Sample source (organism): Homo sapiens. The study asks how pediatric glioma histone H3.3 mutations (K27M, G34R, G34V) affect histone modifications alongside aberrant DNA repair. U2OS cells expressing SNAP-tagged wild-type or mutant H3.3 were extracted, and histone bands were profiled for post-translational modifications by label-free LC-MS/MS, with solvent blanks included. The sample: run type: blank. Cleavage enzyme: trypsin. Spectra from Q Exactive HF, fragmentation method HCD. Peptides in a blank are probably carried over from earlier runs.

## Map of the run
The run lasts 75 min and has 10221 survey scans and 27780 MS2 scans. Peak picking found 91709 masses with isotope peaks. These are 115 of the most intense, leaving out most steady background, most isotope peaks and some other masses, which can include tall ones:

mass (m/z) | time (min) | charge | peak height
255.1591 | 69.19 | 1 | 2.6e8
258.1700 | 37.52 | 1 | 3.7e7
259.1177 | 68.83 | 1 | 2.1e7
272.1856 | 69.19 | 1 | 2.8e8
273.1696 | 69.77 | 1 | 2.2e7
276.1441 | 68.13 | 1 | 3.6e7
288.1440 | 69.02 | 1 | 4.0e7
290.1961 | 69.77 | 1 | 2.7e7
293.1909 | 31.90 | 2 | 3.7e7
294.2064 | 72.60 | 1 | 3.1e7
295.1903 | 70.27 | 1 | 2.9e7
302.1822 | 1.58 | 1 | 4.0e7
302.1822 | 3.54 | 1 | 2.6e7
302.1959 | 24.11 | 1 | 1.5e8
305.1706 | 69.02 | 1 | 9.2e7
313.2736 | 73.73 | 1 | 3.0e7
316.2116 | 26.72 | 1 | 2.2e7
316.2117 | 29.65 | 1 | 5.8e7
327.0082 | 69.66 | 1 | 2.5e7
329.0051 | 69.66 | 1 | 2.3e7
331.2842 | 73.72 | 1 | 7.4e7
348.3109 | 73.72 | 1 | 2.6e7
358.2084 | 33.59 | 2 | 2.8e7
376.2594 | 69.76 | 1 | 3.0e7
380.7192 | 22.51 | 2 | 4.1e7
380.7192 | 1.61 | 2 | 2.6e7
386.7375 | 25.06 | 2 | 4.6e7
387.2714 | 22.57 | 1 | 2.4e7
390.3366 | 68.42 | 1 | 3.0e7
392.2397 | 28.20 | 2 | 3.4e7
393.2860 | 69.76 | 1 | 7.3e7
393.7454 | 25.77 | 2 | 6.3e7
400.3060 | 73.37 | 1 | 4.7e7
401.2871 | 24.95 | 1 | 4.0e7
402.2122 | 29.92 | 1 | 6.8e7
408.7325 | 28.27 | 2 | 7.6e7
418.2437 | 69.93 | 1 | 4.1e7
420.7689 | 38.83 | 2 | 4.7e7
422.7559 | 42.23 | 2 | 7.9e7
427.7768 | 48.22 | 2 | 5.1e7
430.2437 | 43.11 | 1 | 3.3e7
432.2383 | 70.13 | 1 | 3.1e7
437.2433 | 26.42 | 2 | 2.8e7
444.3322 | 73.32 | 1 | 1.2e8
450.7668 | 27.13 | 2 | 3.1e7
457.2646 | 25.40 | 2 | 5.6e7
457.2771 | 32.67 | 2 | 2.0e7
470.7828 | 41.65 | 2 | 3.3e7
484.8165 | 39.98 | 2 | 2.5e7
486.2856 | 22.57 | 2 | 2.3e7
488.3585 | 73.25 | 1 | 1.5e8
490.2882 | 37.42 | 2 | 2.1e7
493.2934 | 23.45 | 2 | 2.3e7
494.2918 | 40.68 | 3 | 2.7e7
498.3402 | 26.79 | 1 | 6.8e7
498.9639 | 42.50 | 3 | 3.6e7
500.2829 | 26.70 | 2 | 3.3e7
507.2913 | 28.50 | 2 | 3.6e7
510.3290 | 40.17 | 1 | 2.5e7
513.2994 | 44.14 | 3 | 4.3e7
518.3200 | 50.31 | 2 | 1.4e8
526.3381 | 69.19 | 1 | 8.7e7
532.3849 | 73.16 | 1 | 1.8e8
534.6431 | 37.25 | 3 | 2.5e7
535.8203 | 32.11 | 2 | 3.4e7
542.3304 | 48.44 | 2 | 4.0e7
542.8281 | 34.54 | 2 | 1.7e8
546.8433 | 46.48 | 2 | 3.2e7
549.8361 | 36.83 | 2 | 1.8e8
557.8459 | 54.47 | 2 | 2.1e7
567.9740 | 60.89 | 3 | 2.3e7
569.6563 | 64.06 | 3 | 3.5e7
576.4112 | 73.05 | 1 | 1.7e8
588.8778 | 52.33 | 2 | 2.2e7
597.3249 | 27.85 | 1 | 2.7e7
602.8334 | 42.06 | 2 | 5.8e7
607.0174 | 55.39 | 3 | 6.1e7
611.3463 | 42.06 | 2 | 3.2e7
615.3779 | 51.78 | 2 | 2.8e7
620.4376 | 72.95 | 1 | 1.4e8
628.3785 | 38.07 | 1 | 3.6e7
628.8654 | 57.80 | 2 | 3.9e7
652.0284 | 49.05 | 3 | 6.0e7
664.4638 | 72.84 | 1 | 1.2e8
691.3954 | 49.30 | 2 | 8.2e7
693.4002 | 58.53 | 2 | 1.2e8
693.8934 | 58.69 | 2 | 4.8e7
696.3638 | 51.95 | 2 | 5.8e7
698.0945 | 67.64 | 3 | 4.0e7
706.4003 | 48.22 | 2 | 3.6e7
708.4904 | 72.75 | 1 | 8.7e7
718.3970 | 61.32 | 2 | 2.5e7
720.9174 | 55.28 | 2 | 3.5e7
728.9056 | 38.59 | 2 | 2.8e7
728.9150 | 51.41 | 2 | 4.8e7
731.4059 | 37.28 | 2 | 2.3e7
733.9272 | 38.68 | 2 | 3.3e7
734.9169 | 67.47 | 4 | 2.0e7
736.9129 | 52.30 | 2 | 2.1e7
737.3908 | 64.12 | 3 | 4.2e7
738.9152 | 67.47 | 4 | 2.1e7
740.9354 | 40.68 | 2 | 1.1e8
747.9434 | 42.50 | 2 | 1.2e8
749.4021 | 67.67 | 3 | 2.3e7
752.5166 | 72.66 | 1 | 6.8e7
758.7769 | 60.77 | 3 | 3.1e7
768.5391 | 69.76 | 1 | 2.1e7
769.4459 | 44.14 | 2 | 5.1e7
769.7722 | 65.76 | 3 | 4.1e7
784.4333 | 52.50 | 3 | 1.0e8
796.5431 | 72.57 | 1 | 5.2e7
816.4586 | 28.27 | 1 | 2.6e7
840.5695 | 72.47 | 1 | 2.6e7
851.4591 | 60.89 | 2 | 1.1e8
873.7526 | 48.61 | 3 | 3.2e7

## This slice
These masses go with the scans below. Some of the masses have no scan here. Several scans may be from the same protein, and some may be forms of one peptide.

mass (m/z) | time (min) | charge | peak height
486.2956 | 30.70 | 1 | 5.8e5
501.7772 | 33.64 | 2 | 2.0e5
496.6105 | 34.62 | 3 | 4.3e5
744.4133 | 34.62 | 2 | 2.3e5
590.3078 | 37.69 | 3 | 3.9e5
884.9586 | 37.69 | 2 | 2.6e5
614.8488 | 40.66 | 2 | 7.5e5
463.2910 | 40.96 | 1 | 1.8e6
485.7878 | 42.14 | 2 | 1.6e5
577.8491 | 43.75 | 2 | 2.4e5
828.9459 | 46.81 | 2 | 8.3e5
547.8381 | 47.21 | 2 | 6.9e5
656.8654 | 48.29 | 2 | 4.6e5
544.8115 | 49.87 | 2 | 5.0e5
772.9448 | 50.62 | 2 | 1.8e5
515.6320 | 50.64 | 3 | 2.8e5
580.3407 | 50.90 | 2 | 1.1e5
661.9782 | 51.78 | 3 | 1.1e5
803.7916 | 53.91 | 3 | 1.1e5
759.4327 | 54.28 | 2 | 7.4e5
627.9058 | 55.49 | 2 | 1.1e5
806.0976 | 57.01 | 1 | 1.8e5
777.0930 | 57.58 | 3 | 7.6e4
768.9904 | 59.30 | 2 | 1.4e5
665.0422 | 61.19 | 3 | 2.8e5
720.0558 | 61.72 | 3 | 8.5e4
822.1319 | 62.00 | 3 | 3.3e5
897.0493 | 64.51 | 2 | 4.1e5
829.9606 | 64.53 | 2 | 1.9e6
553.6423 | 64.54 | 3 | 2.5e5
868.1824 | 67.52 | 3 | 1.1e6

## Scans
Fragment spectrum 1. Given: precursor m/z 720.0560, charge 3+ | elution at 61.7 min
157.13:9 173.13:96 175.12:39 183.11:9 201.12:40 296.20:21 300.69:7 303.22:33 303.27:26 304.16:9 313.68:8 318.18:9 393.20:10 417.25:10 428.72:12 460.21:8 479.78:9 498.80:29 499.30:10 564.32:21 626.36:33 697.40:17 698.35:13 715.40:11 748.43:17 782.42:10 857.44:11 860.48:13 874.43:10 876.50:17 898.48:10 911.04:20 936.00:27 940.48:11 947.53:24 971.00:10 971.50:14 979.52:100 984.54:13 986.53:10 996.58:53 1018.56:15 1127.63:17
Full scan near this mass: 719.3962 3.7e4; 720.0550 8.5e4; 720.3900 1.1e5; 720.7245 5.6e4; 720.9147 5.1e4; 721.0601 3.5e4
Explained peaks:
- y1 +R, 175.12
- y2 +E, 304.16
- y3 +L, 417.25
- y4 +F, 564.32
- y5 +K[Propionyl], 748.43
- y6 +Q, 876.50
- y7 +A, 947.53
- y8 +A, 1018.56
- y15^2+, 936.00
- y16^2+ +S, 979.52
- b2 +TV, 201.12
- y16-17^2+, 971.00
- b2-18, 183.11
- a2, 173.13
- y16-17^2+ 13C, 971.50
Peptide candidates:
  TVSPDRLELEAAQK[Propionyl]FLER (prob. 0.90)
From: Importin subunit beta-1 (KPNB1, Q14974)

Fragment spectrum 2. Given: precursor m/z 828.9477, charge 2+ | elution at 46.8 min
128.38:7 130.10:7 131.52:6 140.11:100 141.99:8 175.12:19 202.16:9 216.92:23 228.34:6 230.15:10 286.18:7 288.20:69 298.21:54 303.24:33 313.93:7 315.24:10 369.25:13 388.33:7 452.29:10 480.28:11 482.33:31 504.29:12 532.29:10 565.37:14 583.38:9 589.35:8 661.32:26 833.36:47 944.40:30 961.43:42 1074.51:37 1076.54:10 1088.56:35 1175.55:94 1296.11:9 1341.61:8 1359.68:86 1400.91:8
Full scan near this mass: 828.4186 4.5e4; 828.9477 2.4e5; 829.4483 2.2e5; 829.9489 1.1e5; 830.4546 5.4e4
Explained peaks:
- y1 +R, 175.12
- y2 +L, 288.20
- y5 +EED, 661.32
- y7 +GD, 833.36
- y8 +Q, 961.43
- y9 +I, 1074.51
- y10 +T, 1175.55
- y11 +K[Propionyl], 1359.68
- b2 +IK[Propionyl], 298.21
- b3 +K[Propionyl], 482.33
- b4 +T, 583.38
- y8-17, 944.40
- b4-18, 565.37
- internal K[Propionyl]T, 286.18
- internal K[Propionyl]K[Propionyl], 369.25
Peptide candidates:
  IK[Propionyl]K[Propionyl]TIQGDEEDLR (prob. 0.90)
From: Alpha-soluble NSF attachment protein (NAPA, P54920)

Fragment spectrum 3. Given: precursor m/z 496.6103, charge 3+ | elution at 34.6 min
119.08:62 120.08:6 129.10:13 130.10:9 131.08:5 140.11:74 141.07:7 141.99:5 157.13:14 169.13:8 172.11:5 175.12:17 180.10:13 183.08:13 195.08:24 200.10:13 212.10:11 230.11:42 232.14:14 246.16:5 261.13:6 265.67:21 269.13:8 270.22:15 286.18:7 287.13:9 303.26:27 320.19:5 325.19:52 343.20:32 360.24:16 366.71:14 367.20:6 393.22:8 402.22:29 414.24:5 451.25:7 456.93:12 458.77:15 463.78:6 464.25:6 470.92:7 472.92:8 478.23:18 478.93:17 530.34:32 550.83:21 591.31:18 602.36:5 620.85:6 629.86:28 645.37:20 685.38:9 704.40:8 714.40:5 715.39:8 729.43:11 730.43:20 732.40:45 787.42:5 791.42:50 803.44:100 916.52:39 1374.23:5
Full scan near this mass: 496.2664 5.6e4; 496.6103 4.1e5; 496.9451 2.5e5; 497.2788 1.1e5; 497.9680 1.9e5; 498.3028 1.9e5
Explained peaks:
- y1 +R, 175.12
- y2 +G, 232.14
- y3 +K, 360.24
- y5 +GL, 530.34
- y5^2+, 265.67
- y6 +D, 645.37
- y7 +S, 732.40
- y7^2+, 366.71
- y8 +A, 803.44
- y8^2+, 402.22
- y9 +I, 916.52
- y9^2+, 458.77
- y10^2+ +K[Propionyl], 550.83
- y12^2+ +GT, 629.86
- b2 +TQ, 230.11
- b3 +G, 287.13
- b6 +TK[Propionyl]I, 685.38
- b6^2+, 343.20
- y3-17^2+, 172.11
- y7-18, 714.40
- y8-18^2+, 393.22
- y12-18^2+, 620.85
- b2-18, 212.10
- b3-18, 269.13
- internal TK[Propionyl], 286.18
Peptide candidates:
  TQGTK[Propionyl]IASDGLKGR (prob. 0.90)
From: Small ribosomal subunit protein eS1 (RPS3A, P61247)

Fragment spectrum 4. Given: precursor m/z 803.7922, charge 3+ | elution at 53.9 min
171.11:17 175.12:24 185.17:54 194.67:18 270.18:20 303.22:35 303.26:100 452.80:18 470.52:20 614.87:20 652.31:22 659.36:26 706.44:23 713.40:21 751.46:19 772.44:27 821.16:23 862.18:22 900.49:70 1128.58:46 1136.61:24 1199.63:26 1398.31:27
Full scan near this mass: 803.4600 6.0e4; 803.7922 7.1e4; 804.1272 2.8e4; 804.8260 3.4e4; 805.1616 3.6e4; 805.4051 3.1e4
Explained peaks:
- y1 +R, 175.12
- y5, 659.36
- y6 +I, 772.44
- y7 +Q, 900.49
- y9 +DI, 1128.58
- y10 +A, 1199.63
- a2, 185.17
Peptide candidates:
  VIDTQQK[Propionyl]VKLADIQIEQLNR selected as M+1 (prob. 0.20)
  VIDTQQKVK[Propionyl]LADIQIEQLNR selected as M+1 (prob. 0.20)
Too few site-determining ions to place the modification firmly.
From: Prefoldin subunit 1 (PFDN1, O60925), if the peptide is right

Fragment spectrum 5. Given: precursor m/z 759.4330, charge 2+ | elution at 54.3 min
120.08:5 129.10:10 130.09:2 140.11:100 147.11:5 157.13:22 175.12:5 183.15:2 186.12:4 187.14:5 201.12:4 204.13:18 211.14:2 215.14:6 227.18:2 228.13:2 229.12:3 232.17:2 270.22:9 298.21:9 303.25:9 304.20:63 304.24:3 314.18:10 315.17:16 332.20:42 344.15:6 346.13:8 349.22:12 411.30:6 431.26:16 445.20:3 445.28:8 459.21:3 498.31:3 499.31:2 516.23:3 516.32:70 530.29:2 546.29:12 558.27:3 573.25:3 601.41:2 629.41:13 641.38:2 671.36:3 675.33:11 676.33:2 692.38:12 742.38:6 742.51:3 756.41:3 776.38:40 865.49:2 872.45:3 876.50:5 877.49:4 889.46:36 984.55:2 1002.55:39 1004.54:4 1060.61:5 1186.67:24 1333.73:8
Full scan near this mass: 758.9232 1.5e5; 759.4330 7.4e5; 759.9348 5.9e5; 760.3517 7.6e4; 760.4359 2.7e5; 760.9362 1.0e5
Explained peaks:
- y1 +K, 147.11
- y2 +G, 204.13
- y4 +VQ, 431.26
- y5 +D, 546.29
- y6 +E, 675.33
- y7 +T, 776.38
- y8 +I, 889.46
- y9 +L, 1002.55
- y11 +FK[Propionyl], 1333.73
- b2 +K[Propionyl]F, 332.20
- b3 +K[Propionyl], 516.32
- b4 +L, 629.41
- b9, 1186.67
- y1-18, 129.10
- y1-17, 130.09
- y2-18, 186.12
- b2-18, 314.18
- b2-17, 315.17
- b3-18, 498.31
- a1, 157.13
- a2, 304.20
- a4, 601.41
- internal IT-28, 187.14
- internal IT, 215.14
- internal LI, 227.18
- internal VQ, 228.13
- internal K[Propionyl]L-28, 270.22
- internal K[Propionyl]L, 298.21
- internal EDV, 344.15
- internal TED, 346.13
- internal K[Propionyl]LI, 411.30
- internal TEDV, 445.20
- internal FK[Propionyl]L, 445.28
- internal ITED, 459.21
- F immonium, 120.08
Peptide candidates:
  K[Propionyl]FK[Propionyl]LITEDVQGK (prob. 0.90)
From: Small ribosomal subunit protein eS1 (RPS3A, P61247)

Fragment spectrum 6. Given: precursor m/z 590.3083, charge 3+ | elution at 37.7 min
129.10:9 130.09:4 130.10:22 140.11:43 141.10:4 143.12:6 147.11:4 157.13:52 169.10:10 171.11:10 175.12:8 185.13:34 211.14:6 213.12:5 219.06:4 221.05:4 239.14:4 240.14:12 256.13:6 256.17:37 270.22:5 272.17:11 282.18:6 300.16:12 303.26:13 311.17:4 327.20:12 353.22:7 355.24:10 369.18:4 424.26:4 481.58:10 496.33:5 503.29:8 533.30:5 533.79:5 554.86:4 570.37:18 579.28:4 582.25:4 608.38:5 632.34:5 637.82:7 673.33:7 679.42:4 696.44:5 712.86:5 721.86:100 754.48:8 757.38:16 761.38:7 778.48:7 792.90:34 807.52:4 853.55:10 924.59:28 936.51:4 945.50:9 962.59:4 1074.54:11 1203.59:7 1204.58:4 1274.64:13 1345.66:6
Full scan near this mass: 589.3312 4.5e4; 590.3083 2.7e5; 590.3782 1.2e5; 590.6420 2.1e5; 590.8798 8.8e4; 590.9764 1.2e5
Explained peaks:
- y1 +K, 147.11
- y4 +ARE, 503.29
- y5 +E, 632.34
- y6 +E, 761.38
- y7 +K[Propionyl], 945.50
- y8 +E, 1074.54
- y9 +E, 1203.59
- y10 +A, 1274.64
- y10^2+, 637.82
- y11 +A, 1345.66
- y11^2+, 673.33
- y12^2+ +P, 721.86
- y13^2+ +A, 757.38
- y14^2+ +A, 792.90
- b2 +AL, 185.13
- b3 +A, 256.17
- b4 +A, 327.20
- b5 +P, 424.26
- y1-18, 129.10
- y1-17, 130.09
- y12-18^2+, 712.86
- a2, 157.13
- internal AP-28, 141.10
- internal AP, 169.10
- internal AAP, 240.14
- internal AAPA, 311.17
- internal LAAP, 353.22
- internal PAAE, 369.18
Peptide candidates:
  ALAAPAAEEK[Propionyl]EEAREK (prob. 0.90)
From: Large neutral amino acids transporter small subunit 1 (SLC7A5, Q01650)

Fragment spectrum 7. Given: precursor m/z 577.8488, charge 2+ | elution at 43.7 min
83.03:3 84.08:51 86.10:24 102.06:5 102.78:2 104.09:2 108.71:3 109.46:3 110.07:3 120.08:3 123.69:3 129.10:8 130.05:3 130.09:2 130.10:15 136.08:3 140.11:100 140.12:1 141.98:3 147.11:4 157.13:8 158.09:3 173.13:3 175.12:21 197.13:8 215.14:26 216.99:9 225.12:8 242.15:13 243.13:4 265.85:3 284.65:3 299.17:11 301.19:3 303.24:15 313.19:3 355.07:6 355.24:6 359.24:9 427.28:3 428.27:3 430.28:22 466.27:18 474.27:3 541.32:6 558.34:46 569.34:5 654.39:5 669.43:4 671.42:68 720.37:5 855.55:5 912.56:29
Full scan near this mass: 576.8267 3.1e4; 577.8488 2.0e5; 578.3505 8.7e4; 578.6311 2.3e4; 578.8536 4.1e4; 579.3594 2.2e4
Explained peaks:
- y1 +R, 175.12
- y2 +K[Propionyl], 359.24
- y3 +A, 430.28
- y4 +Q, 558.34
- y5 +L, 671.42
- y6 +K[Propionyl], 855.55
- y6^2+, 428.27
- y7 +G, 912.56
- b2 +EL, 243.13
- y1-17, 158.09
- b2-18, 225.12
- b4-18, 466.27
- a1, 102.06
- a2, 215.14
- internal GK[Propionyl], 242.15
- internal LQA, 313.19
- internal LGK[Propionyl], 355.24
- L/I immonium, 86.10
Peptide candidates:
  ELGK[Propionyl]LQAK[Propionyl]R (prob. 0.90)
From: Valine--tRNA ligase (VARS1, P26640)

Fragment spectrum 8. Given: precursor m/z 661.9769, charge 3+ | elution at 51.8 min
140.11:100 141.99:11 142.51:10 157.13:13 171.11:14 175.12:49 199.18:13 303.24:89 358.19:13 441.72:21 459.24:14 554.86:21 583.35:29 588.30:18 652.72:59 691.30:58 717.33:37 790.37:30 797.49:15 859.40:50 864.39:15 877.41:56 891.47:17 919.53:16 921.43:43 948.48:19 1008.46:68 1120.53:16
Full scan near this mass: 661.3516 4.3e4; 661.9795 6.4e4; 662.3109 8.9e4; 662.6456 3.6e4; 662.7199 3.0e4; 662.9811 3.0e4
Explained peaks:
- y1 +R, 175.12
- y3 +FH, 459.24
- y4 +E, 588.30
- y5 +E, 717.33
- y6 +F, 864.39
- y7 +G, 921.43
- y8 +S, 1008.46
- b5, 691.30
- b6 +V, 790.37
- b7 +S, 877.41
- b10 +VSG, 1120.53
- b7-18, 859.40
Peptide candidates:
  [Acetyl]-ARYEEVSVSGFEEFHR (prob. 0.99)
From: Thioredoxin domain-containing protein 17 (TXNDC17, Q9BRA2)

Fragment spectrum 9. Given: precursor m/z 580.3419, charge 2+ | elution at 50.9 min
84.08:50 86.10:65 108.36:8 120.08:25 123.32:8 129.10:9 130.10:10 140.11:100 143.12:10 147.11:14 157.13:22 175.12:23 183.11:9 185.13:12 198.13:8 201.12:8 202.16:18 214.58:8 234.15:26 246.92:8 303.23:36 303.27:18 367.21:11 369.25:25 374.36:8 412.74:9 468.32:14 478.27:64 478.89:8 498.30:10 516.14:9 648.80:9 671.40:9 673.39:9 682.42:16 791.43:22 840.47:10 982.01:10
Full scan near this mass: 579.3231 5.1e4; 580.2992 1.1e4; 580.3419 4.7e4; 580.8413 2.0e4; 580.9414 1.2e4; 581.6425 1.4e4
Explained peaks:
- y1 +K, 147.11
- y2 +S, 234.15
- y4 +PF, 478.27
- y7 +VVD, 791.43
- b2 +K[Propionyl]K[Propionyl], 369.25
- b3 +V, 468.32
- b5 +VD, 682.42
- y1-18, 129.10
- a1, 157.13
- K-17 immonium, 84.08
- F immonium, 120.08
Peptide candidates:
  K[Propionyl]K[Propionyl]VVDPFSK (prob. 0.70)
  [Propionyl]-KK[Propionyl]VVDPFSK (prob. 0.20)
Too few site-determining ions to place the modification firmly.
From: Small ribosomal subunit protein eS1 (RPS3A, P61247)

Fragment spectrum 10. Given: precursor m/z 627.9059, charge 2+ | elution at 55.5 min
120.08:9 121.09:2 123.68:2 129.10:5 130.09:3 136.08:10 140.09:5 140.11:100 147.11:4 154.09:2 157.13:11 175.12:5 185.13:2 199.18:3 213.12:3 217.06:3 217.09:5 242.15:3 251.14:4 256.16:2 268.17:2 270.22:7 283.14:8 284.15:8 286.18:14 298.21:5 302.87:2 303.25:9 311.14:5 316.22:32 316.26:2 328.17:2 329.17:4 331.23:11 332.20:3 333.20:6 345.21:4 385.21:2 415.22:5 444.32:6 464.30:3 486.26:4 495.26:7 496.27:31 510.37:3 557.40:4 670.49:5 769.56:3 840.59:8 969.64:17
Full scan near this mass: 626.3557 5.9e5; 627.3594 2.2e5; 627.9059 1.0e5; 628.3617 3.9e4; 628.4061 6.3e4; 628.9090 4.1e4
Explained peaks:
- y1 +K, 147.11
- y2 +K[Propionyl], 331.23
- y3 +L, 444.32
- y4 +L, 557.40
- y5 +L, 670.49
- y6 +V, 769.56
- y7 +A, 840.59
- y8 +E, 969.64
- b2 +TK[Propionyl], 286.18
- b3 +E, 415.22
- b4 +A, 486.26
- y1-18, 129.10
- y1-17, 130.09
- b2-18, 268.17
- internal K[Propionyl]EA, 385.21
Peptide candidates:
  TK[Propionyl]EAVLLLK[Propionyl]K (prob. 0.90)
From: Large ribosomal subunit protein uL4 (RPL4, P36578)

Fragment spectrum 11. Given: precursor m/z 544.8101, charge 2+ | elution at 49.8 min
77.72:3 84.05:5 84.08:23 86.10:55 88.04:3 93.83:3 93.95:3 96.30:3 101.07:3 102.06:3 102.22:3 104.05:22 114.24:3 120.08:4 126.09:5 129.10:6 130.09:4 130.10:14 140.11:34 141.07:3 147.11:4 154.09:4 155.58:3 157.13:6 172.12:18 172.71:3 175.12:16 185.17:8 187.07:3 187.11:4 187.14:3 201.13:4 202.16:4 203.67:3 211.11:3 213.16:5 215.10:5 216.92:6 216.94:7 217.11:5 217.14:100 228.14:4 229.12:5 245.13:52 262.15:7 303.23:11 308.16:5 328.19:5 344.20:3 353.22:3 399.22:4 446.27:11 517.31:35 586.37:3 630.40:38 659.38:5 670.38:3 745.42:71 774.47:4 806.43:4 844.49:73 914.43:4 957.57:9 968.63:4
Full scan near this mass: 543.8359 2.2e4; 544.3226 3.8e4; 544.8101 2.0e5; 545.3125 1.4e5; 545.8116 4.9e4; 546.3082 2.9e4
Explained peaks:
- y1 +R, 175.12
- y2 +S, 262.15
- y3 +K[Propionyl], 446.27
- y4 +A, 517.31
- y5 +L, 630.40
- y6 +D, 745.42
- y7 +V, 844.49
- y8 +L, 957.57
- b2 +ML, 245.13
- b3 +V, 344.20
- a2, 217.14
- internal LV-28, 185.17
- internal VD-28, 187.11
- internal DL-28, 201.13
- internal LV, 213.16
- internal VD, 215.10
- internal DL, 229.12
- internal LVD, 328.19
- internal VDLA, 399.22
- L/I immonium, 86.10
- D immonium, 88.04
- M immonium, 104.05
Peptide candidates:
  MLVDLAK[Propionyl]SR (prob. 0.90)
From: Glucose-6-phosphate isomerase (GPI, P06744)

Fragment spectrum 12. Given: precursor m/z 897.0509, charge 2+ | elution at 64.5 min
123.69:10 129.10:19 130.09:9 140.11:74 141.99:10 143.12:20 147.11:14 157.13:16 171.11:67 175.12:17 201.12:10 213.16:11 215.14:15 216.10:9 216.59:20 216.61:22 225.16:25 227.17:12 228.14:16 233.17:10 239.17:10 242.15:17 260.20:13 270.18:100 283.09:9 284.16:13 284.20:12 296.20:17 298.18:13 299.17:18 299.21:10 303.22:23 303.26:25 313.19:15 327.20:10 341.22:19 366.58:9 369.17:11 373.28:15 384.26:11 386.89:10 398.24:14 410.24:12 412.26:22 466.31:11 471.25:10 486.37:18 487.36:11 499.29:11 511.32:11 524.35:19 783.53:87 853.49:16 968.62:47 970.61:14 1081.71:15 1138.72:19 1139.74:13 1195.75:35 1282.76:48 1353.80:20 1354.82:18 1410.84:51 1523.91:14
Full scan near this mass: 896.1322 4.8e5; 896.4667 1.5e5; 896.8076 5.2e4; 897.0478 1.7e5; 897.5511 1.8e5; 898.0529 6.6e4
Explained peaks:
- y1 +K, 147.11
- y2 +L, 260.20
- y3 +L, 373.28
- y4 +L, 486.37
- y7 +PLS, 783.53
- y9 +GQ, 968.62
- y10 +I, 1081.71
- y11 +G, 1138.72
- y12 +G, 1195.75
- y14 +AS, 1353.80
- y15 +G, 1410.84
- y16 +L, 1523.91
- b2 +VA, 171.11
- b3 +V, 270.18
- b6 +LGA, 511.32
- y1-18, 129.10
- y1-17, 130.09
- a2, 143.12
- internal LS, 201.12
- internal VL, 213.16
- internal GAS, 216.10
- internal LL, 227.17
- internal GGI, 228.14
- internal LGA, 242.15
- internal AVL, 284.20
- internal PLS, 298.18
- internal IGQ, 299.17
- internal AVLG, 341.22
- internal PLSLL, 524.35
Peptide candidates:
  VAVLGASGGIGQPLSLLLK (prob. 0.99)
From: Malate dehydrogenase, mitochondrial (MDH2, P40926)

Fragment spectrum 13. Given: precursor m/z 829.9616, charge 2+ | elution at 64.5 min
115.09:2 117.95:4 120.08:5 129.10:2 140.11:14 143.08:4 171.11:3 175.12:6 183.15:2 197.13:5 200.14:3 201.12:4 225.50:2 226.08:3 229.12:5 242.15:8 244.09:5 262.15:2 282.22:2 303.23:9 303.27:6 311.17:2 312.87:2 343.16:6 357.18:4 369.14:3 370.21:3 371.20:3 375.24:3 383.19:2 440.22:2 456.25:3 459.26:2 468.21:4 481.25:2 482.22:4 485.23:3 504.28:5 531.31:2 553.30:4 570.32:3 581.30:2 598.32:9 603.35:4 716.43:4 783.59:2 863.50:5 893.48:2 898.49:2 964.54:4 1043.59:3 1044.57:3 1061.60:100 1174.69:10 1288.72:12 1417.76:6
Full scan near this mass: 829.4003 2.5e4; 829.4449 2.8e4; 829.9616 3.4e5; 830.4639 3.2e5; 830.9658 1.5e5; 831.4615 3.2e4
Explained peaks:
- y1 +R, 175.12
- y2 +S, 262.15
- y3 +L, 375.24
- y4 +E, 504.28
- y5 +V, 603.35
- y6 +L, 716.43
- y7 +F, 863.50
- y8 +T, 964.54
- y9 +P, 1061.60
- y9^2+, 531.31
- y10 +L, 1174.69
- y11 +N, 1288.72
- y12 +E, 1417.76
- b2 +AA, 143.08
- b3 +V, 242.15
- b4 +E, 371.20
- b5 +N, 485.23
- b6 +L, 598.32
- y9-18, 1043.59
- y9-17, 1044.57
- b5-17, 468.21
- b6-17, 581.30
- a2, 115.09
- a6, 570.32
- internal AV, 171.11
- internal LS, 201.12
- internal EN-18, 226.08
- internal VE, 229.12
- internal EN, 244.09
- internal VEN, 343.16
- internal ENL, 357.18
- internal VENL, 456.25
- internal LPTF, 459.26
- F immonium, 120.08
Peptide candidates:
  AAVENLPTFLVELSR (prob. 0.99)
From: Importin subunit beta-1 (KPNB1, Q14974)

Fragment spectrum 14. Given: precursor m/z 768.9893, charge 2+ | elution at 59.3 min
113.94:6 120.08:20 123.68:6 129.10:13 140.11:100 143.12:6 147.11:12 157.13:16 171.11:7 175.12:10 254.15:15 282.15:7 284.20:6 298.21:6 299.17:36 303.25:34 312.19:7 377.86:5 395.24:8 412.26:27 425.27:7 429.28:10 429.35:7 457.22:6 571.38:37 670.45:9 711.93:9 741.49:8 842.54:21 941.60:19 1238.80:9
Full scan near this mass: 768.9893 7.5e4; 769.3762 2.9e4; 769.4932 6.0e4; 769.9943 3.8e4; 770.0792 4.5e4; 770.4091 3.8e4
Explained peaks:
- y1 +K, 147.11
- y5, 571.38
- y6 +V, 670.45
- y7 +A, 741.49
- y8 +T, 842.54
- y9 +V, 941.60
- y11 +LK[Propionyl], 1238.80
- b2 +K[Propionyl]N, 299.17
- b3 +L, 412.26
- y1-18, 129.10
- b2-17, 282.15
- b3-17, 395.24
- a1, 157.13
- internal AV-28, 143.12
- internal AV, 171.11
- internal K[Propionyl]V, 284.20
- internal LK[Propionyl], 298.21
- internal PTL, 312.19
- internal PTLL, 425.27
Peptide candidates:
  K[Propionyl]NLK[Propionyl]VTAVPTLLK (prob. 0.90)
From: Thioredoxin domain-containing protein 17 (TXNDC17, Q9BRA2)

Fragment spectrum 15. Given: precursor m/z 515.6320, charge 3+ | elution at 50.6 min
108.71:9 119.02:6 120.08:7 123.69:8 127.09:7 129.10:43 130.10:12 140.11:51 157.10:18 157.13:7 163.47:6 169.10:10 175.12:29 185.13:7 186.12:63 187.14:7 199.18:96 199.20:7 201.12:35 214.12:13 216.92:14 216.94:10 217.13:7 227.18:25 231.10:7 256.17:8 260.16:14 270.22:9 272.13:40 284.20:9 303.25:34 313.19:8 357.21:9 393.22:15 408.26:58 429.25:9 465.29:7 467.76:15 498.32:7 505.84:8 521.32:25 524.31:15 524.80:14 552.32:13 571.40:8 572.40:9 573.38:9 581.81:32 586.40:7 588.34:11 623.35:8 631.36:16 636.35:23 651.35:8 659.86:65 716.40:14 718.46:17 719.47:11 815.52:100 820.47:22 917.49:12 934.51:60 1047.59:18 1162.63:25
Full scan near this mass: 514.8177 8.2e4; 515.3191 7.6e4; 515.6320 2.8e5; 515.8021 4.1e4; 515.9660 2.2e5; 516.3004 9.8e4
Explained peaks:
- y1 +R, 175.12
- y3 +FA, 393.22
- y4 +K, 521.32
- y5 +D, 636.35
- y6 +K[Propionyl], 820.47
- y7 +N, 934.51
- y7^2+, 467.76
- y8 +I, 1047.59
- y8^2+, 524.31
- y9 +D, 1162.63
- y9^2+, 581.81
- y11^2+ +GV, 659.86
- y12^2+ +I, 716.40
- b2 +II, 227.18
- b3 +G, 284.20
- y7-17, 917.49
- y11-17^2+, 651.35
- a2, 199.18
- internal GV-28, 129.10
- internal GV, 157.10
- internal GVD, 272.13
- F immonium, 120.08
Peptide candidates:
  IIGVDINK[Propionyl]DKFAR (prob. 0.90)
From: Alcohol dehydrogenase class-3 (ADH5, P11766)

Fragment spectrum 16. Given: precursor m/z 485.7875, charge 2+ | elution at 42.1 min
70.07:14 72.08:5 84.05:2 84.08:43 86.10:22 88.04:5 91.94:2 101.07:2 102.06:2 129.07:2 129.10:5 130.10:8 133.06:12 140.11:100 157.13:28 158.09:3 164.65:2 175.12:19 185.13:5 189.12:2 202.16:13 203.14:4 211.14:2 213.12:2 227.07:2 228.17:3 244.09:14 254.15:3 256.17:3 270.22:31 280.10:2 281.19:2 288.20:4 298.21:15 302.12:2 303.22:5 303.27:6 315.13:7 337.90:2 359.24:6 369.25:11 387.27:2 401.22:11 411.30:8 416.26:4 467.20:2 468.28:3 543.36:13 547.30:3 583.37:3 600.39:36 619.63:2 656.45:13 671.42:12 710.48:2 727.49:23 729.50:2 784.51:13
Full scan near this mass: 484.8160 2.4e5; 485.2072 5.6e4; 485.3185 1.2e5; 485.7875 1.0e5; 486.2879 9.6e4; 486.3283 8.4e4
Explained peaks:
- y1 +R, 175.12
- y2 +L, 288.20
- y3 +A, 359.24
- y4 +K[Propionyl], 543.36
- y5 +L, 656.45
- y6 +A, 727.49
- b2 +DQ, 244.09
- b3 +A, 315.13
- y1-17, 158.09
- b2-17, 227.07
- a1, 88.04
- internal ALK[Propionyl], 369.25
- Q-17 immonium, 84.05
- L/I immonium, 86.10
- Q immonium, 101.07
Peptide candidates:
  DQALK[Propionyl]ALR (prob. 0.90)
From: Ubiquitin carboxyl-terminal hydrolase 5 (USP5, P45974)

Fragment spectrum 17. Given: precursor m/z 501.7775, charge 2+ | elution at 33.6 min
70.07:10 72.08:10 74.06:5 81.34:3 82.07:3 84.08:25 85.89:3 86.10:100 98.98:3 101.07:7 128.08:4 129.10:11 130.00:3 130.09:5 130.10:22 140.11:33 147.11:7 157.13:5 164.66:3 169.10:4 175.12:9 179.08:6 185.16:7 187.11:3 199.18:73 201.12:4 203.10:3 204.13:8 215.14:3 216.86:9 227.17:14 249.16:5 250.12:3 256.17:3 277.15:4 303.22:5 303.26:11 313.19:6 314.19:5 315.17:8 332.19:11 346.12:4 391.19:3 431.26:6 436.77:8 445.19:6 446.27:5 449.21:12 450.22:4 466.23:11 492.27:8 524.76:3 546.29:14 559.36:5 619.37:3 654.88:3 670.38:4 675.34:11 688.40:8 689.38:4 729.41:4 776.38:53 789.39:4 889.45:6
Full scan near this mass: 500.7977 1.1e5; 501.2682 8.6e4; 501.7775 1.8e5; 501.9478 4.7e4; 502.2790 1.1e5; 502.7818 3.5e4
Against scan 5, the neutral mass is about 515.31 Da lighter. The peaks in common include scan 5's y1, y2, y4, y5, y6 and y7.
Explained peaks:
- y1 +K, 147.11
- y2 +G, 204.13
- y3 +Q, 332.19
- y4 +V, 431.26
- y5 +D, 546.29
- y6 +E, 675.34
- y7 +T, 776.38
- b2 +LI, 227.17
- y1-18, 129.10
- y1-17, 130.09
- y2-17, 187.11
- y3-18, 314.19
- y3-17, 315.17
- a2, 199.18
- internal IT, 215.14
- internal TED, 346.12
- internal TEDV, 445.19
- V immonium, 72.08
- T immonium, 74.06
- K-17 immonium, 84.08
- L/I immonium, 86.10
- Q immonium, 101.07
Peptide candidates:
  LITEDVQGK (prob. 0.99)
From: Small ribosomal subunit protein eS1 (RPS3A, P61247)

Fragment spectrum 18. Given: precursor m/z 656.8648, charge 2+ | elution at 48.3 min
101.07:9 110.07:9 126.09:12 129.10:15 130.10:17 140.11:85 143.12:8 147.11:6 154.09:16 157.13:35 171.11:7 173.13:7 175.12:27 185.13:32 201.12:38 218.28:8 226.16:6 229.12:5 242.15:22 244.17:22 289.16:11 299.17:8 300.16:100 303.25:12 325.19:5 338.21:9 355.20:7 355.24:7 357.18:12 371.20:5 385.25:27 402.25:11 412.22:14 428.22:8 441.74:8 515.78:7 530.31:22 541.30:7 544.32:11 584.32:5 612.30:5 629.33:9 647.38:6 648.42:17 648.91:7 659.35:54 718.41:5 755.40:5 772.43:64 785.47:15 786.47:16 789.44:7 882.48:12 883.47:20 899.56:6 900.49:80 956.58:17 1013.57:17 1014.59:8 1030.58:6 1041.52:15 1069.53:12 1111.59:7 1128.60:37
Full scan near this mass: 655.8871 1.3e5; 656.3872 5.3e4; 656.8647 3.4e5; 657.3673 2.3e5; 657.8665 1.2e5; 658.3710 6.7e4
Explained peaks:
- y1 +R, 175.12
- y2 +N, 289.16
- y3 +L, 402.25
- y4 +Q, 530.31
- y5 +E, 659.35
- y6 +I, 772.43
- y7 +Q, 900.49
- y8 +I, 1013.57
- y9 +D, 1128.60
- b2 +LA, 185.13
- b3 +D, 300.16
- b5 +IQ, 541.30
- y6-17, 755.40
- y7-18, 882.48
- y7-17, 883.47
- y7-18^2+, 441.74
- y9-17, 1111.59
- a2, 157.13
- internal DI-28, 201.12
- internal DI, 229.12
- internal IQ, 242.15
- internal DIQ, 357.18
- internal QIE, 371.20
- internal ADIQ, 428.22
- Q immonium, 101.07
Peptide candidates:
  LADIQIEQLNR (prob. 0.99)
From: Prefoldin subunit 1 (PFDN1, O60925)

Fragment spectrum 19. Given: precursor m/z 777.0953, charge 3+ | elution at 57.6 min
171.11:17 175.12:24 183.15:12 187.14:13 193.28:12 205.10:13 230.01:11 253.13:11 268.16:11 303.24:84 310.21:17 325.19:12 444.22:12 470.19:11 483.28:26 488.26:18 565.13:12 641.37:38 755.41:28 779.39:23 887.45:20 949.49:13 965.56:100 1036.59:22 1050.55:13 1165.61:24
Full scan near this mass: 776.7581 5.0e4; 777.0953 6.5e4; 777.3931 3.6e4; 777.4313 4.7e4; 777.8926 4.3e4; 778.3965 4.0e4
Explained peaks: no assignments
Peptide candidates: none found

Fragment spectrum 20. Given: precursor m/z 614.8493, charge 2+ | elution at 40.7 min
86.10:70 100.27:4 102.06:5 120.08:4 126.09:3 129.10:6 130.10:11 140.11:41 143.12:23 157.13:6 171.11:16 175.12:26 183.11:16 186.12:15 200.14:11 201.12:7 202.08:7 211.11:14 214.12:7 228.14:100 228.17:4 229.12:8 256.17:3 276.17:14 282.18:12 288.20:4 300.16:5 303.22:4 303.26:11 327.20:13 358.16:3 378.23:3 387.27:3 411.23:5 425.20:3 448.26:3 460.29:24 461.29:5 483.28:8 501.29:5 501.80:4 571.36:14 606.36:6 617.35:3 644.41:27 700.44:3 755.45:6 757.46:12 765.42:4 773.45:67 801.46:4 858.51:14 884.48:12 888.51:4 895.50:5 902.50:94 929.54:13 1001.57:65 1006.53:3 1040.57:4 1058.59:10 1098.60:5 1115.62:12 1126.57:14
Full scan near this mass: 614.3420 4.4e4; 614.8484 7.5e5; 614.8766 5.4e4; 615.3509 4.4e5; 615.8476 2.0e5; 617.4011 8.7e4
Explained peaks:
- y1 +R, 175.12
- y2 +T, 276.17
- y3 +K[Propionyl], 460.29
- y4 +K[Propionyl], 644.41
- y5 +E, 773.45
- y6 +E, 902.50
- y7 +V, 1001.57
- y7^2+, 501.29
- y8 +N, 1115.62
- b2 +LN, 228.14
- b3 +V, 327.20
- y5-18, 755.45
- y5-18^2+, 378.23
- y6-18, 884.48
- b2-17, 211.11
- a2, 200.14
- internal NV-28, 186.12
- internal VE-28, 201.12
- internal NV, 214.12
- internal VE, 229.12
- internal VEE, 358.16
- L/I immonium, 86.10
- E immonium, 102.06
Peptide candidates:
  LNVEEK[Propionyl]K[Propionyl]TR (prob. 0.90)
From: Ras GTPase-activating protein-binding protein 1 (G3BP1, Q13283) (or a close relative)

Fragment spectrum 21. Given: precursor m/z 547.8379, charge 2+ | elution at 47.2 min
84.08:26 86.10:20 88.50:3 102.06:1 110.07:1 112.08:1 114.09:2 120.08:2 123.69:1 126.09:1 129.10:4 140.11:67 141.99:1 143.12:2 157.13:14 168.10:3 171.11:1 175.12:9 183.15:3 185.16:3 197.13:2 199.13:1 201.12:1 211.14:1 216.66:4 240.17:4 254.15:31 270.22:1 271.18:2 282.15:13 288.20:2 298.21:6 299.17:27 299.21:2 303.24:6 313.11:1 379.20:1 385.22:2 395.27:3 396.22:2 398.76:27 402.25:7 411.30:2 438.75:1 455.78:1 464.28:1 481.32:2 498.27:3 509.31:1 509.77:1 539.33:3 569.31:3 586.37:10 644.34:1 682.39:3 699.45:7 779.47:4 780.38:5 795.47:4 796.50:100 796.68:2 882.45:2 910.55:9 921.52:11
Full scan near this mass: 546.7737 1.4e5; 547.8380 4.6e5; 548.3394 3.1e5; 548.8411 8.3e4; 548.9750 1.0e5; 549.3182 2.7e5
Explained peaks:
- y1 +R, 175.12
- y2 +L, 288.20
- y3 +N, 402.25
- y4 +K[Propionyl], 586.37
- y5 +L, 699.45
- y6 +P, 796.50
- y6^2+, 398.76
- y7 +N, 910.55
- y7^2+, 455.78
- b2 +K[Propionyl]N, 299.17
- b3 +P, 396.22
- b4 +L, 509.31
- y3-17, 385.22
- y6-17, 779.47
- b2-17, 282.15
- b3-17, 379.20
- a1, 157.13
- a2, 271.18
- prec-17^2+, 539.33
- internal PL-28, 183.15
- internal PL, 211.14
- internal LK[Propionyl]-28, 270.22
- internal LK[Propionyl], 298.21
- internal PLK[Propionyl], 395.27
- L/I immonium, 86.10
Peptide candidates:
  K[Propionyl]NPLK[Propionyl]NLR (prob. 0.85)
From: Large ribosomal subunit protein uL4 (RPL4, P36578)

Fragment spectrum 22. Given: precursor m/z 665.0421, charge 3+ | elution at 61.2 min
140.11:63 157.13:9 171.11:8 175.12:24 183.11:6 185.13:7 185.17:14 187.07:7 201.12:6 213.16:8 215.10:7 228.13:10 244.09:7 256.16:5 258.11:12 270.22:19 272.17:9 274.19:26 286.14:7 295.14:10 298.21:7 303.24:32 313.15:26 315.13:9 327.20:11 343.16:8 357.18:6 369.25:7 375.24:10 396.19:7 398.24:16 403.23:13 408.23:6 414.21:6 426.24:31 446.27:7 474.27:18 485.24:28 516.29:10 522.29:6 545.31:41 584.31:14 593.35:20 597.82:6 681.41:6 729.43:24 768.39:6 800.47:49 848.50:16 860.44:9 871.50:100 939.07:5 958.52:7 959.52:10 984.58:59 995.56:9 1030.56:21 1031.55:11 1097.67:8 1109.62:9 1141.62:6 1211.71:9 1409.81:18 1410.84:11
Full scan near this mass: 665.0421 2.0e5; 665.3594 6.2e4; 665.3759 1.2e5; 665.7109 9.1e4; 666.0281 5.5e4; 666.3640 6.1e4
Explained peaks:
- y1 +R, 175.12
- y2 +V, 274.19
- y3 +E, 403.23
- y4 +A, 474.27
- y5 +A, 545.31
- y6 +K[Propionyl], 729.43
- y7 +A, 800.47
- y8 +A, 871.50
- y9 +I, 984.58
- y10 +I, 1097.67
- y11 +N, 1211.71
- y13 +PT, 1409.81
- b3 +GAV, 228.13
- b4 +D, 343.16
- b5 +A, 414.21
- b6 +A, 485.24
- b7 +V, 584.31
- b5-18, 396.19
- internal IA-28, 157.13
- internal AV, 171.11
- internal IA, 185.13
- internal DA, 187.07
- internal VD, 215.10
- internal AK[Propionyl], 256.16
- internal DAA, 258.11
- internal AVD, 286.14
- internal PTN-18, 295.14
- internal IIA, 298.21
- internal PTN, 313.15
- internal AAK[Propionyl], 327.20
- internal AVDA, 357.18
- internal IIAA, 369.25
- internal AAK[Propionyl]A, 398.24
- internal PTNI, 426.24
Peptide candidates:
  GAVDAAVPTNIIAAK[Propionyl]AAEVR (prob. 0.90)
From: V-type proton ATPase subunit H (ATP6V1H, Q9UI12)

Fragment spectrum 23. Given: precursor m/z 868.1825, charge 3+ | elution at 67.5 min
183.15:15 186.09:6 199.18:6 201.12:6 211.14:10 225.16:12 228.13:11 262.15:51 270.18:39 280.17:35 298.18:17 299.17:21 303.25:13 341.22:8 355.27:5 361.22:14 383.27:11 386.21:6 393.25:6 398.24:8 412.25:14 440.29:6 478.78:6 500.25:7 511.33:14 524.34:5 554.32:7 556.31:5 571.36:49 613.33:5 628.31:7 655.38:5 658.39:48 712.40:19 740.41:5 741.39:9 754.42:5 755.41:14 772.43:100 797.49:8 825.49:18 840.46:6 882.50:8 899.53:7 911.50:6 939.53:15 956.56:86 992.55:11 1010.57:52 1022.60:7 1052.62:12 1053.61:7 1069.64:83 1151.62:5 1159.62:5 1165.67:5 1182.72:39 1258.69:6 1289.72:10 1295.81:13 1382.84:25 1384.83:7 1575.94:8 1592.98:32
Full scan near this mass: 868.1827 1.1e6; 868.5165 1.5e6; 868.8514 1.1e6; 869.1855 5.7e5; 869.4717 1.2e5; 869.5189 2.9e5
Against scan 12, this peptide measures about 809.44 Da heavier. Shared peaks include that scan's b3 and b6. Shifted by that mass: scan 12's y1 to 956.56 (y8 here), y2 to 1069.64 (y9 here), y3 to 1182.72 (y10 here), y4 to 1295.81 (y11 here), y7 to 1592.98 (y14 here).
Explained peaks:
- y2 +SR, 262.15
- y3 +V, 361.22
- y5 +PL, 571.36
- y6 +S, 658.39
- y7 +N, 772.43
- y8 +K[Propionyl], 956.56
- y8^2+, 478.78
- y9 +L, 1069.64
- y10 +L, 1182.72
- y11 +L, 1295.81
- y12 +S, 1382.84
- y14 +PL, 1592.98
- b3 +VAV, 270.18
- b4 +L, 383.27
- b5 +G, 440.29
- b6 +A, 511.33
- b8 +SG, 655.38
- b9 +G, 712.40
- b10 +I, 825.49
- b11 +G, 882.50
- b12 +Q, 1010.57
- y7-18, 754.42
- y7-17, 755.41
- y8-17, 939.53
- y9-17, 1052.62
- y14-17, 1575.94
- b12-18, 992.55
- b15-18, 1289.72
- a4, 355.27
- a10, 797.49
- internal PL-28, 183.15
- internal GQ, 186.09
- internal LS, 201.12
- internal PL, 211.14
- internal GGI, 228.13
- internal PLS-18, 280.17
- internal PLS, 298.18
- internal K[Propionyl]N, 299.17
- internal AVLG, 341.22
- internal K[Propionyl]NS, 386.21
- internal PLSLL, 524.34
Peptide candidates:
  VAVLGASGGIGQPLSLLLK[Propionyl]NSPLVSR (prob. 0.90)
From: Malate dehydrogenase, mitochondrial (MDH2, P40926)

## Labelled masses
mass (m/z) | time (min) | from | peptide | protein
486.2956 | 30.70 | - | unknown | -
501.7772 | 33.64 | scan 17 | LITEDVQGK | RPS3A
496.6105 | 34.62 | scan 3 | TQGTK[Propionyl]IASDGLKGR | RPS3A
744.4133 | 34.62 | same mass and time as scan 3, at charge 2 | TQGTK[Propionyl]IASDGLKGR | RPS3A
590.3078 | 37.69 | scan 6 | ALAAPAAEEK[Propionyl]EEAREK | SLC7A5
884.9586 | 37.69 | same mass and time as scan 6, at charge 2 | ALAAPAAEEK[Propionyl]EEAREK | SLC7A5
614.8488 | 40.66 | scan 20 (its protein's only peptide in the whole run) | LNVEEK[Propionyl]K[Propionyl]TR | G3BP1 (or a close relative) (rests on one peptide)
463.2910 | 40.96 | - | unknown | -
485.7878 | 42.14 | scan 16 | DQALK[Propionyl]ALR | USP5
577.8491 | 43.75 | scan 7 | ELGK[Propionyl]LQAK[Propionyl]R | VARS1
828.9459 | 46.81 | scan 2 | IK[Propionyl]K[Propionyl]TIQGDEEDLR | NAPA
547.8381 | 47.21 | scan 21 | K[Propionyl]NPLK[Propionyl]NLR | RPL4
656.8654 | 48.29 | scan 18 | LADIQIEQLNR | PFDN1
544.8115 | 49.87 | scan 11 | MLVDLAK[Propionyl]SR | GPI
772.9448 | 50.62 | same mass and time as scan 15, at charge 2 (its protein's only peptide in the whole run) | IIGVDINK[Propionyl]DKFAR | ADH5 (rests on one peptide)
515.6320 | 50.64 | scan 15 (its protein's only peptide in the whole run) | IIGVDINK[Propionyl]DKFAR | ADH5 (rests on one peptide)
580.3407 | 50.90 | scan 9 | K[Propionyl]K[Propionyl]VVDPFSK (site uncertain) | RPS3A
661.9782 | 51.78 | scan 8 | [Acetyl]-ARYEEVSVSGFEEFHR | TXNDC17
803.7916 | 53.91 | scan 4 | VIDTQQK[Propionyl]VKLADIQIEQLNR selected as M+1 (only a guess) | PFDN1, if the peptide is right
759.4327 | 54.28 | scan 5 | K[Propionyl]FK[Propionyl]LITEDVQGK | RPS3A
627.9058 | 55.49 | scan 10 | TK[Propionyl]EAVLLLK[Propionyl]K | RPL4
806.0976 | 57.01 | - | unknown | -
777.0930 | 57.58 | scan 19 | unknown | -
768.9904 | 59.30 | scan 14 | K[Propionyl]NLK[Propionyl]VTAVPTLLK | TXNDC17
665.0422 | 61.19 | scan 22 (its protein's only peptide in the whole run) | GAVDAAVPTNIIAAK[Propionyl]AAEVR | ATP6V1H (rests on one peptide)
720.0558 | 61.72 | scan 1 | TVSPDRLELEAAQK[Propionyl]FLER | KPNB1
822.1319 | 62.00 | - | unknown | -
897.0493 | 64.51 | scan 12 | VAVLGASGGIGQPLSLLLK | MDH2
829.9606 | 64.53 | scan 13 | AAVENLPTFLVELSR | KPNB1
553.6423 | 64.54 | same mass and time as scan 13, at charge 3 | AAVENLPTFLVELSR | KPNB1
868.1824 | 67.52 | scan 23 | VAVLGASGGIGQPLSLLLK[Propionyl]NSPLVSR | MDH2

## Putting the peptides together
- Scans 1 and 13: 2 peptides of Importin subunit beta-1 (KPNB1, Q14974). These scans cover residues 10-42 of its 876 residues.
- Scans 3, 5, 9 and 17: 4 peptides of Small ribosomal subunit protein eS1 (RPS3A, P61247). These scans cover residues 19-27, 52-65 and 83-94 of its 264 residues.
- Scans 8 and 14: 2 peptides of Thioredoxin domain-containing protein 17 (TXNDC17, Q9BRA2). These scans cover residues 2-17 and 86-98 of its 123 residues.
- Scans 10 and 21: 2 peptides of Large ribosomal subunit protein uL4 (RPL4, P36578). These scans cover residues 164-173 and 316-323 of its 427 residues.
- Scans 12 and 23: 2 peptides of Malate dehydrogenase, mitochondrial (MDH2, P40926). These scans cover residues 27-52 of its 338 residues.